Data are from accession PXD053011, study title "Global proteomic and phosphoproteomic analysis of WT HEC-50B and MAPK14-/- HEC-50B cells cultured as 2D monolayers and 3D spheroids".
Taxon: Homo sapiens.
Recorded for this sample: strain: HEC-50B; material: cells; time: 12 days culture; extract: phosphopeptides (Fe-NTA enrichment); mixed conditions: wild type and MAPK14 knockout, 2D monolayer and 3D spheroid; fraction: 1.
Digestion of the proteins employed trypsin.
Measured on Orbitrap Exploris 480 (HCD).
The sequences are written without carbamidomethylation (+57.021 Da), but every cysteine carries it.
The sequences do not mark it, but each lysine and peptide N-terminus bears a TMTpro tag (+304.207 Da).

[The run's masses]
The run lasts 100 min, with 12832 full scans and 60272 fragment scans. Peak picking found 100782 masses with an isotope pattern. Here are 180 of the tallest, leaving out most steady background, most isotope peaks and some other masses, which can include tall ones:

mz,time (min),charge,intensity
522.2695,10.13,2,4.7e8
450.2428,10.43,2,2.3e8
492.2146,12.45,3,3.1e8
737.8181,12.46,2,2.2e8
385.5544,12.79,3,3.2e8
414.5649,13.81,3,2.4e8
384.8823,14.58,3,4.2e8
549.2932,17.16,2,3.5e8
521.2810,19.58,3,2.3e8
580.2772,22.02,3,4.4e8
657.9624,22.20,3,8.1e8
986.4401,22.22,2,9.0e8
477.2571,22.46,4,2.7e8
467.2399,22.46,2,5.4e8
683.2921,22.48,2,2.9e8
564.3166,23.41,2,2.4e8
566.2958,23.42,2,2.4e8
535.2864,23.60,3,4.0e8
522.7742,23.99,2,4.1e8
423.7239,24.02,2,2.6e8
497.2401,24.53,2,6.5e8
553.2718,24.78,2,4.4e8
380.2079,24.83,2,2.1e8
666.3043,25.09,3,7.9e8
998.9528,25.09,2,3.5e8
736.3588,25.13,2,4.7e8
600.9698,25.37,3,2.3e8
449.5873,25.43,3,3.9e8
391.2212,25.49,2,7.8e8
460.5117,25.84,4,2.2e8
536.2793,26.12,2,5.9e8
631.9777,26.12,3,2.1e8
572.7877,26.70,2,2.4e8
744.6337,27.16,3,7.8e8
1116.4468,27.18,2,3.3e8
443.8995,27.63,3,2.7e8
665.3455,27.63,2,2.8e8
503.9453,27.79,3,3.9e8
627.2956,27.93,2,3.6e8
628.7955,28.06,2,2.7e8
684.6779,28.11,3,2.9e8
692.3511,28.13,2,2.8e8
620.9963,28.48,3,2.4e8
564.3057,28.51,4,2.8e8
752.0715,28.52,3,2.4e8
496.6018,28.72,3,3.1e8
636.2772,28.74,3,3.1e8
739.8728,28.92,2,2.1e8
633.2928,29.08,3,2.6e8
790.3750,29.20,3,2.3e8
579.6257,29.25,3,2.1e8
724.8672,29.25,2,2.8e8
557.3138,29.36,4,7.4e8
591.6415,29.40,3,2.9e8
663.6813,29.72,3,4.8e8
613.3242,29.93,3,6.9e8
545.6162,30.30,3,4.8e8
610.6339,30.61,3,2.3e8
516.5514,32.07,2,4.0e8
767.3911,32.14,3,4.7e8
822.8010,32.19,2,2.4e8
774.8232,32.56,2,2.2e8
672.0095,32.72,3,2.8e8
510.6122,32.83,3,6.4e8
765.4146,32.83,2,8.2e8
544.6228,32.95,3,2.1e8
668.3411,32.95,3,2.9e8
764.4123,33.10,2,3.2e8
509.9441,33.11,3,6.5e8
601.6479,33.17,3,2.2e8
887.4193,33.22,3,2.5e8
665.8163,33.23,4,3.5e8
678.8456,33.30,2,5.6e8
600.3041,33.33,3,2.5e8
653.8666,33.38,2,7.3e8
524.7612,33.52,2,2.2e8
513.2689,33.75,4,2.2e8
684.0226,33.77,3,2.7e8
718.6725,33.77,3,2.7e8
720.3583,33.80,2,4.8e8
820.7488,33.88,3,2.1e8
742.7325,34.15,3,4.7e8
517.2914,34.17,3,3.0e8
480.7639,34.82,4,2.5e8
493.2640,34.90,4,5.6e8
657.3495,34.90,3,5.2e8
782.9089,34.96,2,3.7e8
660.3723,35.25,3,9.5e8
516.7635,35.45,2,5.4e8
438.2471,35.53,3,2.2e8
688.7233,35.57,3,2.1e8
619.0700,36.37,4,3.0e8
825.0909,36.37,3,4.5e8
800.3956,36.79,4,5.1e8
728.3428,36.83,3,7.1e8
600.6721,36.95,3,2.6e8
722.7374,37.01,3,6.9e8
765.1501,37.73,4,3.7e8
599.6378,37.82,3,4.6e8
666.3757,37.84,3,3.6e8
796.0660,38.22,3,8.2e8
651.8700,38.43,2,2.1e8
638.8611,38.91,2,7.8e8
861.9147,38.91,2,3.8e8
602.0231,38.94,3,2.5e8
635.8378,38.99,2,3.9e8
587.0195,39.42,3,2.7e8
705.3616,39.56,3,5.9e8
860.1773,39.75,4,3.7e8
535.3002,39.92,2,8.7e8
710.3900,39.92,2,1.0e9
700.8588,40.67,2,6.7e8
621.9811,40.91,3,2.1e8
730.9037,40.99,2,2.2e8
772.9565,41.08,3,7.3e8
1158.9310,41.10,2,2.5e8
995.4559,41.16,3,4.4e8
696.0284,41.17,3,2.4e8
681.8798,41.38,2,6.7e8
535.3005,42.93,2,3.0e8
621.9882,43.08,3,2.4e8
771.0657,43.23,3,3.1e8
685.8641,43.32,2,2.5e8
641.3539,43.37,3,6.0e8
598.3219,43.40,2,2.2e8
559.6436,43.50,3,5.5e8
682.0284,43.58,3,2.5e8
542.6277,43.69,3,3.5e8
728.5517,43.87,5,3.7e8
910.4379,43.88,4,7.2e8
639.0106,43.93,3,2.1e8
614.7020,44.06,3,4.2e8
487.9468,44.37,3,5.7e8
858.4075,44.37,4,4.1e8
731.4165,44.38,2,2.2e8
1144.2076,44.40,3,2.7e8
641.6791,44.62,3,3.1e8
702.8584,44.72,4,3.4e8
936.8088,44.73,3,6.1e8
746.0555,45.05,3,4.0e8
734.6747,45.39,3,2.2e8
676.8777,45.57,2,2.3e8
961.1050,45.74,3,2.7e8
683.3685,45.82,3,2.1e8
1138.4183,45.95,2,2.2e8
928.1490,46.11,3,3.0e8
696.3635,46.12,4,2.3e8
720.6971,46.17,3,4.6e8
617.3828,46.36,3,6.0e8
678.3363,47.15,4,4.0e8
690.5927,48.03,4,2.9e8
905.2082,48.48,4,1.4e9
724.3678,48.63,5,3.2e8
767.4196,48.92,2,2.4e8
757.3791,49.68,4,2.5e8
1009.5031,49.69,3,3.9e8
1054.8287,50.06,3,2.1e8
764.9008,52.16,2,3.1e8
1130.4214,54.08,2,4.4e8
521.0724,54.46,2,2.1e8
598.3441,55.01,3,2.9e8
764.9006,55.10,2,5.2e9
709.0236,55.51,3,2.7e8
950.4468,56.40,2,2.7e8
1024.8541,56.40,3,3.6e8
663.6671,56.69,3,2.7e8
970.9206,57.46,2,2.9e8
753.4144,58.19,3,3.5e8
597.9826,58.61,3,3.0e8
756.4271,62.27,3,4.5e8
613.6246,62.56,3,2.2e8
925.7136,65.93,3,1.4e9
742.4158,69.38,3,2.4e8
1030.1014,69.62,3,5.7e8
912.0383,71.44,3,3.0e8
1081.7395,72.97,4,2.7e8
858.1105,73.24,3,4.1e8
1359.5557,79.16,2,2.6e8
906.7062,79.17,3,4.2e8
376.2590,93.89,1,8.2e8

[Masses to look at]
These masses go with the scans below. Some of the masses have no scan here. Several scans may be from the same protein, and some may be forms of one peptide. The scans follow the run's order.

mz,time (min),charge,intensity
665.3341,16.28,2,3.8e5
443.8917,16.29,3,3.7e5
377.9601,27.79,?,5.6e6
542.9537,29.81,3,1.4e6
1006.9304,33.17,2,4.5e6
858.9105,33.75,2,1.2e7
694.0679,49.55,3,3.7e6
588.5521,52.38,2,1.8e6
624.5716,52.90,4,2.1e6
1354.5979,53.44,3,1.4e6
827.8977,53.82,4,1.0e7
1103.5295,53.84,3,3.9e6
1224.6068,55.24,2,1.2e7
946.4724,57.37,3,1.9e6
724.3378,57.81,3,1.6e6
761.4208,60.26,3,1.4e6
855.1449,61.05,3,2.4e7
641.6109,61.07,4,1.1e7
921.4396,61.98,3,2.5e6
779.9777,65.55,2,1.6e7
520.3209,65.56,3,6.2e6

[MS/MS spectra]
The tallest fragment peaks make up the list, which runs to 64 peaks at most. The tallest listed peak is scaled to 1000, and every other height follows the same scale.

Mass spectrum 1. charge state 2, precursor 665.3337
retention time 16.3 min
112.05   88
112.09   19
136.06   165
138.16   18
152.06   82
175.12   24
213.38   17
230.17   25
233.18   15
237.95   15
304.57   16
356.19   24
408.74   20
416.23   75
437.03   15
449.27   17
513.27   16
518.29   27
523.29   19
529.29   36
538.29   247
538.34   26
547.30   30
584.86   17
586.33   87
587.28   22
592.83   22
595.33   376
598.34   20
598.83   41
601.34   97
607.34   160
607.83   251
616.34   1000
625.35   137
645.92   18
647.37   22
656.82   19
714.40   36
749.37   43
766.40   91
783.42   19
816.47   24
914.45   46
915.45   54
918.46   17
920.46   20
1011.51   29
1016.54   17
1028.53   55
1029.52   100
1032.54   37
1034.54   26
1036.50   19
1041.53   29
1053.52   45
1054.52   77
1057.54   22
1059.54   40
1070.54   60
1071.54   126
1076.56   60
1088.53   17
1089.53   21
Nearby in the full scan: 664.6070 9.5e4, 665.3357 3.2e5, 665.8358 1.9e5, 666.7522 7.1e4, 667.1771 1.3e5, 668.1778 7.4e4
Top hit: GSS(+79.97)AARPSGR, confident
Protein: Tyrosine-protein kinase ABL2 (ABL2, P42684)
Peaks accounted for:
m/z 175.12: y1
m/z 416.23: y4
m/z 714.40: y7
m/z 449.27: b2
m/z 914.45: b6
m/z 1011.51: b7
m/z 783.42: y8-H3PO4
m/z 518.29: b3-H3PO4
m/z 816.47: b6-H3PO4
m/z 408.74: b6-H3PO4^2
m/z 529.29: b9-H3PO4^2
m/z 616.34: prec-H3PO4^2
m/z 656.82: prec-NH3^2
m/z 112.09: imm R-NH3
m/z 915.45: b6+i

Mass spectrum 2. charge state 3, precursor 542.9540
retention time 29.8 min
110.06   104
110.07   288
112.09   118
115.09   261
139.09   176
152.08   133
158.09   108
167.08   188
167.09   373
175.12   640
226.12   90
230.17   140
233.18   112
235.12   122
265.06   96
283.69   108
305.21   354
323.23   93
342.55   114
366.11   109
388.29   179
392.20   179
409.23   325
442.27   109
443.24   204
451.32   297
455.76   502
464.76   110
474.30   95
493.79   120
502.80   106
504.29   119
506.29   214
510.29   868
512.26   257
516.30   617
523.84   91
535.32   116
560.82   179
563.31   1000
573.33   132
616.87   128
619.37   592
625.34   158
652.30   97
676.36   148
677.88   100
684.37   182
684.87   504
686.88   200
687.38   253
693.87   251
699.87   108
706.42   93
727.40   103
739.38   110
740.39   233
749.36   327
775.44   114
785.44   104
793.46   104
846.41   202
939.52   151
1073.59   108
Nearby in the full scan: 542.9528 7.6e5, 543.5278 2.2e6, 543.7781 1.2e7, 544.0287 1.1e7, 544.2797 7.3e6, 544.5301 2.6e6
Top hit: ERPGPS(+79.97)PLPHR, confident
Protein: U1 small nuclear ribonucleoprotein 70 kDa (SNRNP70, P08621)
Peaks accounted for:
m/z 175.12: y1
m/z 409.23: y3
m/z 619.37: y5
m/z 158.09: y1-NH3
m/z 392.20: y3-NH3
m/z 785.44: y7-H3PO4
m/z 939.52: y9-H3PO4
m/z 573.33: b2-NH3
m/z 727.40: b4-NH3
m/z 455.76: b6-H3PO4^2
m/z 504.29: b7-H3PO4^2
m/z 560.82: b8-H3PO4^2
m/z 677.88: b10-H3PO4^2
m/z 510.29: prec-H3PO4^3
m/z 110.07: imm H
m/z 112.09: imm R-NH3
m/z 305.21: whole tag

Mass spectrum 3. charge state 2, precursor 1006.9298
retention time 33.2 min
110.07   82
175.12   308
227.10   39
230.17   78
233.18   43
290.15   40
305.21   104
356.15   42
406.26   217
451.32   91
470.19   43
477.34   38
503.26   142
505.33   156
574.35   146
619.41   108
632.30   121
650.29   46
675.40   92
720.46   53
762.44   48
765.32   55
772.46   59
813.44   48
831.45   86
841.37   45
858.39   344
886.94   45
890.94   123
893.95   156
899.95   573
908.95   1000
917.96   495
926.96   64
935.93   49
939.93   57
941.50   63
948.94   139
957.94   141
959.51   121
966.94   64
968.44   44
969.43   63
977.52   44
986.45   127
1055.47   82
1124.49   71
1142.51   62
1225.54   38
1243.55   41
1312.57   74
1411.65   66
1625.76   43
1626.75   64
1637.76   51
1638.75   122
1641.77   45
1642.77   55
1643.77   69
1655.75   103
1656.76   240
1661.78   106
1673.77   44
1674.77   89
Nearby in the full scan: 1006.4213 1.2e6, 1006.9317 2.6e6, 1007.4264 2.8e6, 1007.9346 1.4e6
Top hit: TVS(+79.97)TSS(+79.97)QPEENVDR, confident
Protein: Tyrosine-protein kinase ABL2 (ABL2, P42684)
Peaks accounted for:
m/z 175.12: y1
m/z 290.15: y2
m/z 503.26: y4
m/z 632.30: y5
m/z 858.39: y7
m/z 986.45: y8
m/z 406.26: b1
m/z 505.33: b2
m/z 841.37: y7-NH3
m/z 968.44: y8-H2O
m/z 969.43: y8-NH3
m/z 1055.47: y9-H3PO4
m/z 1142.51: y10-H3PO4
m/z 1243.55: y11-H3PO4
m/z 574.35: b3-H3PO4
m/z 675.40: b4-H3PO4
m/z 762.44: b5-H3PO4
m/z 477.34: a2
m/z 957.94: prec-H3PO4^2
m/z 356.15: internal PEE
m/z 470.19: internal PEEN
m/z 305.21: whole tag

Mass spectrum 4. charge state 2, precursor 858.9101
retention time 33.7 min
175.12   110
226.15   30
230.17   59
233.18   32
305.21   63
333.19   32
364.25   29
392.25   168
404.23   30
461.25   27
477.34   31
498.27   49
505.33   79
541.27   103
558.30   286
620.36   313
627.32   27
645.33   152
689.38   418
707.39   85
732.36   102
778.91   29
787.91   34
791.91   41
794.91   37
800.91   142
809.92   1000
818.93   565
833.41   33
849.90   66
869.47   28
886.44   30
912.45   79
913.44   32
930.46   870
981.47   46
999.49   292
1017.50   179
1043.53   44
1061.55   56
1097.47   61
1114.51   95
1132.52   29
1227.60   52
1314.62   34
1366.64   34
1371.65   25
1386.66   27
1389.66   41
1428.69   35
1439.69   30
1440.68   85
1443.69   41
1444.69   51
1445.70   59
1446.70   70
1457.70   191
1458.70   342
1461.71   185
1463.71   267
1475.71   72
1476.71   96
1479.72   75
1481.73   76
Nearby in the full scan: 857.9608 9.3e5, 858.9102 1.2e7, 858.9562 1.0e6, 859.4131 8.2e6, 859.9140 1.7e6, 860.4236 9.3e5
Top hit: SLDS(+79.97)PTSSPGAGTR, confident
Protein: GEM-interacting protein (GMIP, Q9P107)
Peaks accounted for:
m/z 175.12: y1
m/z 333.19: y3
m/z 404.23: y4
m/z 461.25: y5
m/z 558.30: y6
m/z 645.33: y7
m/z 732.36: y8
m/z 833.41: y9
m/z 930.46: y10
m/z 392.25: b1
m/z 505.33: b2
m/z 620.36: b3
m/z 541.27: y6-NH3
m/z 627.32: y7-H2O
m/z 912.45: y10-H2O
m/z 913.44: y10-NH3
m/z 999.49: y11-H3PO4
m/z 1114.51: y12-H3PO4
m/z 1227.60: y13-H3PO4
m/z 689.38: b4-H3PO4
m/z 1061.55: b8-H3PO4
m/z 364.25: a1
m/z 477.34: a2
m/z 809.92: prec-H3PO4^2
m/z 849.90: prec-H2O^2
m/z 305.21: whole tag

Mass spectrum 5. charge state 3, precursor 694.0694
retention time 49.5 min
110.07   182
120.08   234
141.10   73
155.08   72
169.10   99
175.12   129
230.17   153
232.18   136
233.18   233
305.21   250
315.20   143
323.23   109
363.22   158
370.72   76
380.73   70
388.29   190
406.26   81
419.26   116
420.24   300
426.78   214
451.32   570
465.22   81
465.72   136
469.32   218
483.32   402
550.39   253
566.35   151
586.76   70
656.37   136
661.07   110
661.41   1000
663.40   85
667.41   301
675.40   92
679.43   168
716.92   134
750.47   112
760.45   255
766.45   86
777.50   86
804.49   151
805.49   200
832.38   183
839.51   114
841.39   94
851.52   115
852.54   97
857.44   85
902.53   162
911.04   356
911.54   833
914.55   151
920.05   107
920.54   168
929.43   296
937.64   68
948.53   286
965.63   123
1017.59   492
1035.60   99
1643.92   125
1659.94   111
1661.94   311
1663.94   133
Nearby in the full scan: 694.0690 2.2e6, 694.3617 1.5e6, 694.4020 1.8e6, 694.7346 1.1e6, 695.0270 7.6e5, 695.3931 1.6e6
Top hit: DKLPS(+79.97)TAEVK, confident
Protein: Nuclear factor NF-kappa-B p100 subunit (NFKB2, Q00653)
Peaks accounted for:
m/z 451.32: y1
m/z 550.39: y2
m/z 679.43: y3
m/z 750.47: y4
m/z 851.52: y5
m/z 420.24: b1
m/z 852.54: b2
m/z 426.78: b2^2
m/z 965.63: b3
m/z 483.32: b3^2
m/z 920.54: y6-H3PO4
m/z 1017.59: y7-H3PO4
m/z 1643.92: y9-NH3
m/z 566.35: b5-H3PO4^2
m/z 716.92: b8-H3PO4^2
m/z 766.45: b9-H3PO4^2
m/z 937.64: a3
m/z 661.41: prec-H3PO4^3
m/z 305.21: whole tag

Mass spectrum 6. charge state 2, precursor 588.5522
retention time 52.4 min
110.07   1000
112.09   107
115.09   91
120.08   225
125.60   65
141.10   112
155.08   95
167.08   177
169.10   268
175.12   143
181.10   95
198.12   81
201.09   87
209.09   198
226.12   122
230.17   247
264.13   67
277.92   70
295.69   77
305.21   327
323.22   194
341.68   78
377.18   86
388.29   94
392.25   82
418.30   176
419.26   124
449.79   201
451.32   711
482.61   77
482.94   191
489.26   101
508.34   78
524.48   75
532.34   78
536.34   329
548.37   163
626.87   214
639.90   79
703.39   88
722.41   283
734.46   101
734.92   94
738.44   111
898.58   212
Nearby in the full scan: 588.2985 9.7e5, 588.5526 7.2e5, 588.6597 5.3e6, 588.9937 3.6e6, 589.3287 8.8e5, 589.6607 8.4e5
Top hit: no peptide assigned

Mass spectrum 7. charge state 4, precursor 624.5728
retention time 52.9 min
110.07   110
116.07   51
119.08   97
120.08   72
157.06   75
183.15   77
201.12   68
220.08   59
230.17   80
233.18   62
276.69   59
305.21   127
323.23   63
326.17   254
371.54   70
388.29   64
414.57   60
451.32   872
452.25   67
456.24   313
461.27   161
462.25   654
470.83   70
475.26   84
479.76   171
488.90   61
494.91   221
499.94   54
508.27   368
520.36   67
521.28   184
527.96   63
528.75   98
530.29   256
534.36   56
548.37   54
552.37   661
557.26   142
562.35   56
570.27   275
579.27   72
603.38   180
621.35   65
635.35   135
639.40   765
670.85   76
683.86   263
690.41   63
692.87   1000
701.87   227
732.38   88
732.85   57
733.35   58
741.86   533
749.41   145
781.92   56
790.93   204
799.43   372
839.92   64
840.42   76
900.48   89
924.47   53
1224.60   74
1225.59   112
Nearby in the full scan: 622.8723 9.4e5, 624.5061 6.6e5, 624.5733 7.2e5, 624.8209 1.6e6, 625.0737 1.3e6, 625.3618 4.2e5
Top hit: S(+79.97)SFRGHTPLDLTCSTK, leaning; SS(+79.97)FRGHTPLDLTCSTK, doubtful
The fragments leave the site open.
Protein: Nuclear factor NF-kappa-B p100 subunit (NFKB2, Q00653)
Peaks accounted for under the best match:
m/z 451.32: y1
m/z 552.37: y2
m/z 276.69: y2^2
m/z 639.40: y3
m/z 799.43: y4
m/z 900.48: y5
m/z 528.75: b6^2
m/z 579.27: b7^2
m/z 741.86: b10^2
m/z 494.91: b10^3
m/z 534.36: y2-H2O
m/z 461.27: b2-H3PO4
m/z 479.76: b6-H3PO4^2
m/z 530.29: b7-H3PO4^2
m/z 570.27: b7-H2O^2
m/z 635.35: b9-H3PO4^2
m/z 692.87: b10-H3PO4^2
m/z 732.85: b10-H2O^2
m/z 749.41: b11-H3PO4^2
m/z 839.92: b12-H2O^2
m/z 326.17: internal PLD
m/z 110.07: imm H
m/z 120.08: imm F
m/z 305.21: whole tag
m/z 733.35: b10-H2O^2+i
m/z 840.42: b12-H2O^2+i

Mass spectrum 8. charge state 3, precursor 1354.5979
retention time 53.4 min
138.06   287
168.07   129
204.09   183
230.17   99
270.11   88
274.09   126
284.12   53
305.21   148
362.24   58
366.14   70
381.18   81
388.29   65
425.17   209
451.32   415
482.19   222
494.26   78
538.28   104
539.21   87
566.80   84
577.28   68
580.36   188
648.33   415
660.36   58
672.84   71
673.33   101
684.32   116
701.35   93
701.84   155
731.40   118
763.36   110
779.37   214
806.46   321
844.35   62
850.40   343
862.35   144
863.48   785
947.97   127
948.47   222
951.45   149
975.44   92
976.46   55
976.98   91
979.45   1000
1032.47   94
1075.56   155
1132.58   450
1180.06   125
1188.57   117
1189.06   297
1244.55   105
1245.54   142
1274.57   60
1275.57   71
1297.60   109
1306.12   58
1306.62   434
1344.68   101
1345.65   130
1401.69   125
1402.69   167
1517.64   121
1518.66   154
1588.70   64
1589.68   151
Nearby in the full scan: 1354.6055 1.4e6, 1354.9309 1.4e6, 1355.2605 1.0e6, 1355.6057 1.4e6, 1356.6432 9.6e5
Top hit: GGGGDMAEPS(+79.97)EAGDAPPDDGPPGELGPDGPDGPEEK, confident
Protein: U1 small nuclear ribonucleoprotein 70 kDa (SNRNP70, P08621)
Peaks accounted for:
m/z 451.32: y1
m/z 580.36: y2
m/z 806.46: y4
m/z 863.48: y5
m/z 1075.56: y7
m/z 538.28: y7^2
m/z 1132.58: y8
m/z 566.80: y8^2
m/z 672.84: y10^2
m/z 1401.69: y11
m/z 701.35: y11^2
m/z 947.97: y16^2
m/z 1188.57: y21^2
m/z 362.24: b1
m/z 648.33: b5
m/z 779.37: b6
m/z 850.40: b7
m/z 979.45: b8
m/z 1180.06: y21-NH3^2
m/z 1274.57: b11-H3PO4
m/z 1517.64: b14-H3PO4
m/z 1588.70: b15-H3PO4
m/z 951.45: a8
m/z 270.11: internal DGP
m/z 284.12: internal DAP
m/z 381.18: internal DAPP
m/z 425.17: internal PPDD
m/z 482.19: internal PPDDG
m/z 494.26: internal PPGEL
m/z 539.21: internal PDGPDG
m/z 305.21: whole tag
m/z 673.33: y10^2+i
m/z 701.84: y11^2+i
m/z 948.47: y16^2+i
m/z 1189.06: y21^2+i
m/z 1275.57: b11-H3PO4+i
m/z 1402.69: y11+i

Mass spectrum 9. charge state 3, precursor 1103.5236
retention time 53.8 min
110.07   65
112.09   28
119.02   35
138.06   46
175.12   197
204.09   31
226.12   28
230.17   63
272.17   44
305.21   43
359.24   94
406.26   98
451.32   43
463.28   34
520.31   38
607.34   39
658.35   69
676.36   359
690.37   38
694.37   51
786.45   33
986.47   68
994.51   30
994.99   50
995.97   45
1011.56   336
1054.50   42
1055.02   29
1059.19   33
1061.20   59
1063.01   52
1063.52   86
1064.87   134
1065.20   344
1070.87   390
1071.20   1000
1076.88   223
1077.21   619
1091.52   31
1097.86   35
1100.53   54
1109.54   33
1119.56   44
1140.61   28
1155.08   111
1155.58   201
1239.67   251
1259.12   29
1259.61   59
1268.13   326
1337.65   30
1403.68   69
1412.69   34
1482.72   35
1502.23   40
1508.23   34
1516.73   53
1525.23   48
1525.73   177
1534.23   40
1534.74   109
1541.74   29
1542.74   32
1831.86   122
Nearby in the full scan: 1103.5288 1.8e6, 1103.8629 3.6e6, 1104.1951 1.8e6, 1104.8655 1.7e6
Top hit: TGGSS(+79.97)PEALHRPYGCDVEPQALNEAIR, confident
Protein: Tyrosine-protein kinase ABL2 (ABL2, P42684)
Peaks accounted for:
m/z 175.12: y1
m/z 359.24: y3
m/z 786.45: y7
m/z 1011.56: y9
m/z 1140.61: y10
m/z 1239.67: y11
m/z 1831.86: y16
m/z 1063.01: y18^2
m/z 1119.56: y19^2
m/z 1155.08: y20^2
m/z 1268.13: y22^2
m/z 406.26: b1
m/z 463.28: b2
m/z 520.31: b3
m/z 607.34: b4
m/z 1054.50: y18-NH3^2
m/z 1259.12: y22-H2O^2
m/z 1259.61: y22-NH3^2
m/z 676.36: b5-H3PO4
m/z 690.37: b11-H3PO4^2
m/z 986.47: b16-H3PO4^2
m/z 1100.53: b18-H3PO4^2
m/z 1070.87: prec-H3PO4^3
m/z 1097.86: prec-NH3^3
m/z 226.12: internal PQ
m/z 110.07: imm H
m/z 112.09: imm R-NH3
m/z 305.21: whole tag
m/z 1063.52: y18^2+i
m/z 1071.20: prec-H3PO4^3+i
m/z 1155.58: y20^2+i

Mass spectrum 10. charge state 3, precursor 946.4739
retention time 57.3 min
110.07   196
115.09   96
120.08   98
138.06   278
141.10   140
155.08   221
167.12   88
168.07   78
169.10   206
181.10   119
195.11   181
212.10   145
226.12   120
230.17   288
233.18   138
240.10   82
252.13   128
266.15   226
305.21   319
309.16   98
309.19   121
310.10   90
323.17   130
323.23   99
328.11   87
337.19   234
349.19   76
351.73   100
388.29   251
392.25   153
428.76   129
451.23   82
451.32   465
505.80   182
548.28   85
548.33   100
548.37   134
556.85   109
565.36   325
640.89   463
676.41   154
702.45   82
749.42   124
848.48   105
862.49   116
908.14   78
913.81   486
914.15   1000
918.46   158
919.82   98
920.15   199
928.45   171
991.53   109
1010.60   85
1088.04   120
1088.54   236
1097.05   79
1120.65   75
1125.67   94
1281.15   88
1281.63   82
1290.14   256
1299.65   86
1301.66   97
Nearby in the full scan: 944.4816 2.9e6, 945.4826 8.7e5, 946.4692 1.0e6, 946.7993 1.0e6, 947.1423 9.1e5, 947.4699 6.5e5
Top hit: SGVGSGLEAQESWERLS(+79.97)DGGK, tentative; SGVGSGLEAQES(+79.97)WERLSDGGK, doubtful
The fragments leave the site open.
Protein: Sterol regulatory element-binding protein cleavage-activating protein (SCAP, Q12770), if the peptide is right
Peaks accounted for under the best match:
m/z 451.32: y1
m/z 565.36: y3
m/z 392.25: b1
m/z 548.33: b3
m/z 749.42: b6
m/z 862.49: b7
m/z 991.53: b8
m/z 1301.66: b11-H2O
m/z 1088.04: b18-H3PO4^2
m/z 913.81: prec-H3PO4^3
m/z 305.21: whole tag
m/z 914.15: prec-H3PO4^3+i
m/z 1088.54: b18-H3PO4^2+i

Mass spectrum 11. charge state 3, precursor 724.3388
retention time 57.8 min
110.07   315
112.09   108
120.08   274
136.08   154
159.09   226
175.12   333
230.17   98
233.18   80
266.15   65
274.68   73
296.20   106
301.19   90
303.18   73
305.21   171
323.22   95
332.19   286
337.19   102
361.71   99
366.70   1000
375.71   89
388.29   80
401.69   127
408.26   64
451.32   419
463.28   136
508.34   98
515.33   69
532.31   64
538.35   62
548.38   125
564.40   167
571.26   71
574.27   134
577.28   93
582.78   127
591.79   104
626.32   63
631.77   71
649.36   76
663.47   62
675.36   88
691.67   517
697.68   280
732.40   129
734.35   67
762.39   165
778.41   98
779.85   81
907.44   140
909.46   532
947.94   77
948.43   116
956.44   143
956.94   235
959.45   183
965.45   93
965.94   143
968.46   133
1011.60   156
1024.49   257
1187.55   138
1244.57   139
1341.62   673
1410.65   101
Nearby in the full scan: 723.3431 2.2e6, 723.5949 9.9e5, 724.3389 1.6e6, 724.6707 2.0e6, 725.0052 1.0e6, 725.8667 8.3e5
Top hit: SRDS(+79.97)PGYDFSCLVQR, confident
Protein: Sterol regulatory element-binding protein cleavage-activating protein (SCAP, Q12770)
Peaks accounted for:
m/z 175.12: y1
m/z 303.18: y2
m/z 515.33: y4
m/z 675.36: y5
m/z 762.39: y6
m/z 909.46: y7
m/z 1024.49: y8
m/z 1187.55: y9
m/z 1244.57: y10
m/z 1341.62: y11
m/z 274.68: b2^2
m/z 332.19: b3^2
m/z 631.77: b8^2
m/z 1410.65: y12-H3PO4
m/z 732.40: b4-H3PO4
m/z 366.70: b4-H3PO4^2
m/z 582.78: b8-H3PO4^2
m/z 779.85: b11-H3PO4^2
m/z 691.67: prec-H3PO4^3
m/z 112.09: imm R-NH3
m/z 120.08: imm F
m/z 136.08: imm Y
m/z 305.21: whole tag

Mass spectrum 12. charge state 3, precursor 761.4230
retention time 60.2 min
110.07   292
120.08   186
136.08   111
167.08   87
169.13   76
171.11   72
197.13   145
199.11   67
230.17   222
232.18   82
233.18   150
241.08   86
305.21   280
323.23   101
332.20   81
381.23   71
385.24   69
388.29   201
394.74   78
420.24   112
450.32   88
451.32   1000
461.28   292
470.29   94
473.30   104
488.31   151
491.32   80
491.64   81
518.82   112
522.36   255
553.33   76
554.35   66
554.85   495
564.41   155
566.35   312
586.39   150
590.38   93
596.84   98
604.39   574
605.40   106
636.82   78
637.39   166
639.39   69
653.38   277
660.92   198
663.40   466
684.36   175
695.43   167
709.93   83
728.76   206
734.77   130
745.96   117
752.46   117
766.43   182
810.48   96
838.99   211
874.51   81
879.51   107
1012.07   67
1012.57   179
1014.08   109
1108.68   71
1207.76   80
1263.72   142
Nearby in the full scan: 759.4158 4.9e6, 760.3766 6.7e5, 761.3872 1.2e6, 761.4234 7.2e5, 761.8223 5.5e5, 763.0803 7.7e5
Top hit: DKS(+79.97)PSSLLEDAK, leaning; DKSPS(+79.97)SLLEDAK, doubtful
The fragments leave the site open.
Protein: Tyrosine-protein kinase ABL2 (ABL2, P42684)
Peaks accounted for under the best match:
m/z 451.32: y1
m/z 522.36: y2
m/z 637.39: y3
m/z 766.43: y4
m/z 879.51: y5
m/z 1263.72: y9
m/z 420.24: b1
m/z 461.28: b3-H3PO4^2
m/z 553.33: b5-H3PO4^2
m/z 596.84: b6-H3PO4^2
m/z 636.82: b6-H2O^2
m/z 653.38: b7-H3PO4^2
m/z 709.93: b8-H3PO4^2
m/z 728.76: prec-H3PO4^3
m/z 305.21: whole tag

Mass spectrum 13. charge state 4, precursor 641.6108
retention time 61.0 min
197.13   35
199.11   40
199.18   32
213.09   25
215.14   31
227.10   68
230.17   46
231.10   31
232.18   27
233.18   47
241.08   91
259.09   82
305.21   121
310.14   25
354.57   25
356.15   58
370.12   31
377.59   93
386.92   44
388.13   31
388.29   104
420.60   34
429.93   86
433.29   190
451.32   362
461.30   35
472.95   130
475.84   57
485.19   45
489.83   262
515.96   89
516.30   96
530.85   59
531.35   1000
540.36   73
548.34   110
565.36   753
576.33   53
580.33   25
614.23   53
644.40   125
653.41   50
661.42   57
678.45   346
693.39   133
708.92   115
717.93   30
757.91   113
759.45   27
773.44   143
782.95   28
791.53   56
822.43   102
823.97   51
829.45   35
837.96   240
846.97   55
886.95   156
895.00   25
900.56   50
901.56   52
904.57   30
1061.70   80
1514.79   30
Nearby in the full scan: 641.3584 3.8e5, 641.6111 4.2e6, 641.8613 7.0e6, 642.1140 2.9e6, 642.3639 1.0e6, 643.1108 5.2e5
Top hit: GAKLT(+79.97)PEEEEILNK, confident
Protein: Small ribosomal subunit protein eS8 (RPS8, P62241)
Peaks accounted for:
m/z 451.32: y1
m/z 565.36: y2
m/z 678.45: y3
m/z 791.53: y4
m/z 433.29: b3^2
m/z 489.83: b4^2
m/z 693.39: b7^2
m/z 757.91: b8^2
m/z 822.43: b9^2
m/z 886.95: b10^2
m/z 548.34: y2-NH3
m/z 661.42: y3-NH3
m/z 1061.70: b5-H3PO4
m/z 531.35: b5-H3PO4^2
m/z 644.40: b7-H3PO4^2
m/z 708.92: b8-H3PO4^2
m/z 773.44: b9-H3PO4^2
m/z 837.96: b10-H3PO4^2
m/z 199.11: internal PE-CO
m/z 227.10: internal PE
m/z 231.10: internal EE-CO
m/z 241.08: internal EE-H2O
m/z 259.09: internal EE
m/z 356.15: internal PEE
m/z 370.12: internal EEE-H2O
m/z 388.13: internal EEE
m/z 485.19: internal PEEE
m/z 614.23: internal PEEEE
m/z 305.21: whole tag

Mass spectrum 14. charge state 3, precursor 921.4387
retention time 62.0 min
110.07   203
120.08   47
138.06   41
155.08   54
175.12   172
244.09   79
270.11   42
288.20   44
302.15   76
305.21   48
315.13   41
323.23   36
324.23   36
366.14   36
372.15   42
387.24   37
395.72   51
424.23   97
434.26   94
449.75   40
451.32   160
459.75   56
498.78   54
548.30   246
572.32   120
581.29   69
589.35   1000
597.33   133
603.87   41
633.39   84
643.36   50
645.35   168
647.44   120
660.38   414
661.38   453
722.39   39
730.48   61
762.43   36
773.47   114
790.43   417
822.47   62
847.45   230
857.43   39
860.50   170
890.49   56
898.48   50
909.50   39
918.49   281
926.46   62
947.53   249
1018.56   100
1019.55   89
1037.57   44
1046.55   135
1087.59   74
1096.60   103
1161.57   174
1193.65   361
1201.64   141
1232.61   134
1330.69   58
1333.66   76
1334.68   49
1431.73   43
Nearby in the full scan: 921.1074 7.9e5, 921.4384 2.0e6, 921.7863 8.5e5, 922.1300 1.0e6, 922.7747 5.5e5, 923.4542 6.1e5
Top hit: ENIEGAQDATENS(+79.97)ASSLAPGFIR selected as M+1, confident
Protein: Tyrosine-protein kinase ABL2 (ABL2, P42684)
Peaks accounted for:
m/z 175.12: y1
m/z 288.20: y2
m/z 589.35: y5
m/z 660.38: y6
m/z 773.47: y7
m/z 387.24: y7^2
m/z 860.50: y8
m/z 947.53: y9
m/z 1018.56: y10
m/z 434.26: b1
m/z 548.30: b2
m/z 661.38: b3
m/z 790.43: b4
m/z 847.45: b5
m/z 918.49: b6
m/z 1046.55: b7
m/z 1161.57: b8
m/z 1232.61: b9
m/z 1333.66: b10
m/z 572.32: y5-NH3
m/z 643.36: y6-NH3
m/z 1087.59: y11-H3PO4
m/z 1201.64: y12-H3PO4
m/z 1431.73: y14-H3PO4
m/z 633.39: a3
m/z 762.43: a4
m/z 890.49: a6
m/z 155.08: internal PG
m/z 244.09: internal QD
m/z 302.15: internal PGF
m/z 315.13: internal AQD
m/z 372.15: internal GAQD
m/z 120.08: imm F
m/z 305.21: whole tag

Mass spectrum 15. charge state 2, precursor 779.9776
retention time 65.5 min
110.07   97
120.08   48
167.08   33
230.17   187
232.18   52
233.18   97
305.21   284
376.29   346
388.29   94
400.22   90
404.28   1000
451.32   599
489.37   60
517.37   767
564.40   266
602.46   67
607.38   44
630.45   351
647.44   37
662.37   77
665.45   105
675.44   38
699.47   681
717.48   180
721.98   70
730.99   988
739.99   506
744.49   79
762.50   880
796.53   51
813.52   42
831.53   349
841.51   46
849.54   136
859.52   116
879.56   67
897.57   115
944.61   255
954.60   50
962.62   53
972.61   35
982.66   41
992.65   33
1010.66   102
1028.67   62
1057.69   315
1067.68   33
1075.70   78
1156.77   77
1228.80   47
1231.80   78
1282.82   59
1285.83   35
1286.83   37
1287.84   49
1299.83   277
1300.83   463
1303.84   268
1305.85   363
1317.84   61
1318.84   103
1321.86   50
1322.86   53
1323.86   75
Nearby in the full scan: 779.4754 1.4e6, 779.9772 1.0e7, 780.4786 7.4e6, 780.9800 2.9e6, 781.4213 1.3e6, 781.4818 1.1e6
Top hit: VLIS(+79.97)PTLK, confident
Protein: Tyrosine-protein kinase ABL2 (ABL2, P42684)
Peaks accounted for:
m/z 451.32: y1
m/z 564.40: y2
m/z 665.45: y3
m/z 762.50: y4
m/z 404.28: b1
m/z 517.37: b2
m/z 630.45: b3
m/z 647.44: y3-H2O
m/z 744.49: y4-H2O
m/z 831.53: y5-H3PO4
m/z 944.61: y6-H3PO4
m/z 1057.69: y7-H3PO4
m/z 699.47: b4-H3PO4
m/z 796.53: b5-H3PO4
m/z 897.57: b6-H3PO4
m/z 1010.66: b7-H3PO4
m/z 376.29: a1
m/z 489.37: a2
m/z 602.46: a3
m/z 730.99: prec-H3PO4^2
m/z 305.21: whole tag

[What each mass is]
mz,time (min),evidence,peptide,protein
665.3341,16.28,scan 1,GSS(+79.97)AARPSGR,ABL2
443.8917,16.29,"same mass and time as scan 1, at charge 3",GSS(+79.97)AARPSGR,ABL2
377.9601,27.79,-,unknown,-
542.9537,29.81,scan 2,ERPGPS(+79.97)PLPHR,SNRNP70
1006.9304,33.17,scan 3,TVS(+79.97)TSS(+79.97)QPEENVDR,ABL2
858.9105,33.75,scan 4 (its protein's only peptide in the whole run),SLDS(+79.97)PTSSPGAGTR,GMIP (rests on one peptide)
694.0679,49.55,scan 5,DKLPS(+79.97)TAEVK,NFKB2
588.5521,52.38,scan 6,unknown,-
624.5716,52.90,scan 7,S(+79.97)SFRGHTPLDLTCSTK (site uncertain),NFKB2
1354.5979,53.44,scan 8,GGGGDMAEPS(+79.97)EAGDAPPDDGPPGELGPDGPDGPEEK,SNRNP70
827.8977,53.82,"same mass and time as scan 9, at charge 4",TGGSS(+79.97)PEALHRPYGCDVEPQALNEAIR,ABL2
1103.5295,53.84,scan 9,TGGSS(+79.97)PEALHRPYGCDVEPQALNEAIR,ABL2
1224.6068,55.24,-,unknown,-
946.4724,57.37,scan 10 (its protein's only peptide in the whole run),SGVGSGLEAQESWERLS(+79.97)DGGK (uncertain),"SCAP, if the peptide is right (rests on one peptide)"
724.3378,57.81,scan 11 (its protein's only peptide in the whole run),SRDS(+79.97)PGYDFSCLVQR,SCAP (rests on one peptide)
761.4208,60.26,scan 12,DKS(+79.97)PSSLLEDAK (site uncertain),ABL2
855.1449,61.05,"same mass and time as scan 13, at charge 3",GAKLT(+79.97)PEEEEILNK,RPS8
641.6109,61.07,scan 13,GAKLT(+79.97)PEEEEILNK,RPS8
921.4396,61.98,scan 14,ENIEGAQDATENS(+79.97)ASSLAPGFIR selected as M+1,ABL2
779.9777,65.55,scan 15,VLIS(+79.97)PTLK,ABL2
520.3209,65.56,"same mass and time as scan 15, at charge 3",VLIS(+79.97)PTLK,ABL2

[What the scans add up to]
- Scans 1, 3, 9, 12, 14 and 15: 6 peptides of Tyrosine-protein kinase ABL2 (ABL2, P42684). These scans cover residues 24-33, 68-94, 590-612, 629-640, 815-828 and 933-940 of its 1182 residues.
- Scans 2 and 8: 2 peptides of U1 small nuclear ribonucleoprotein 70 kDa (SNRNP70, P08621). These scans cover residues 221-231 and 311-346 of its 437 residues.
- Scans 5 and 7: 2 peptides of Nuclear factor NF-kappa-B p100 subunit (NFKB2, Q00653). These scans cover residues 726-741 and 854-863 of its 900 residues.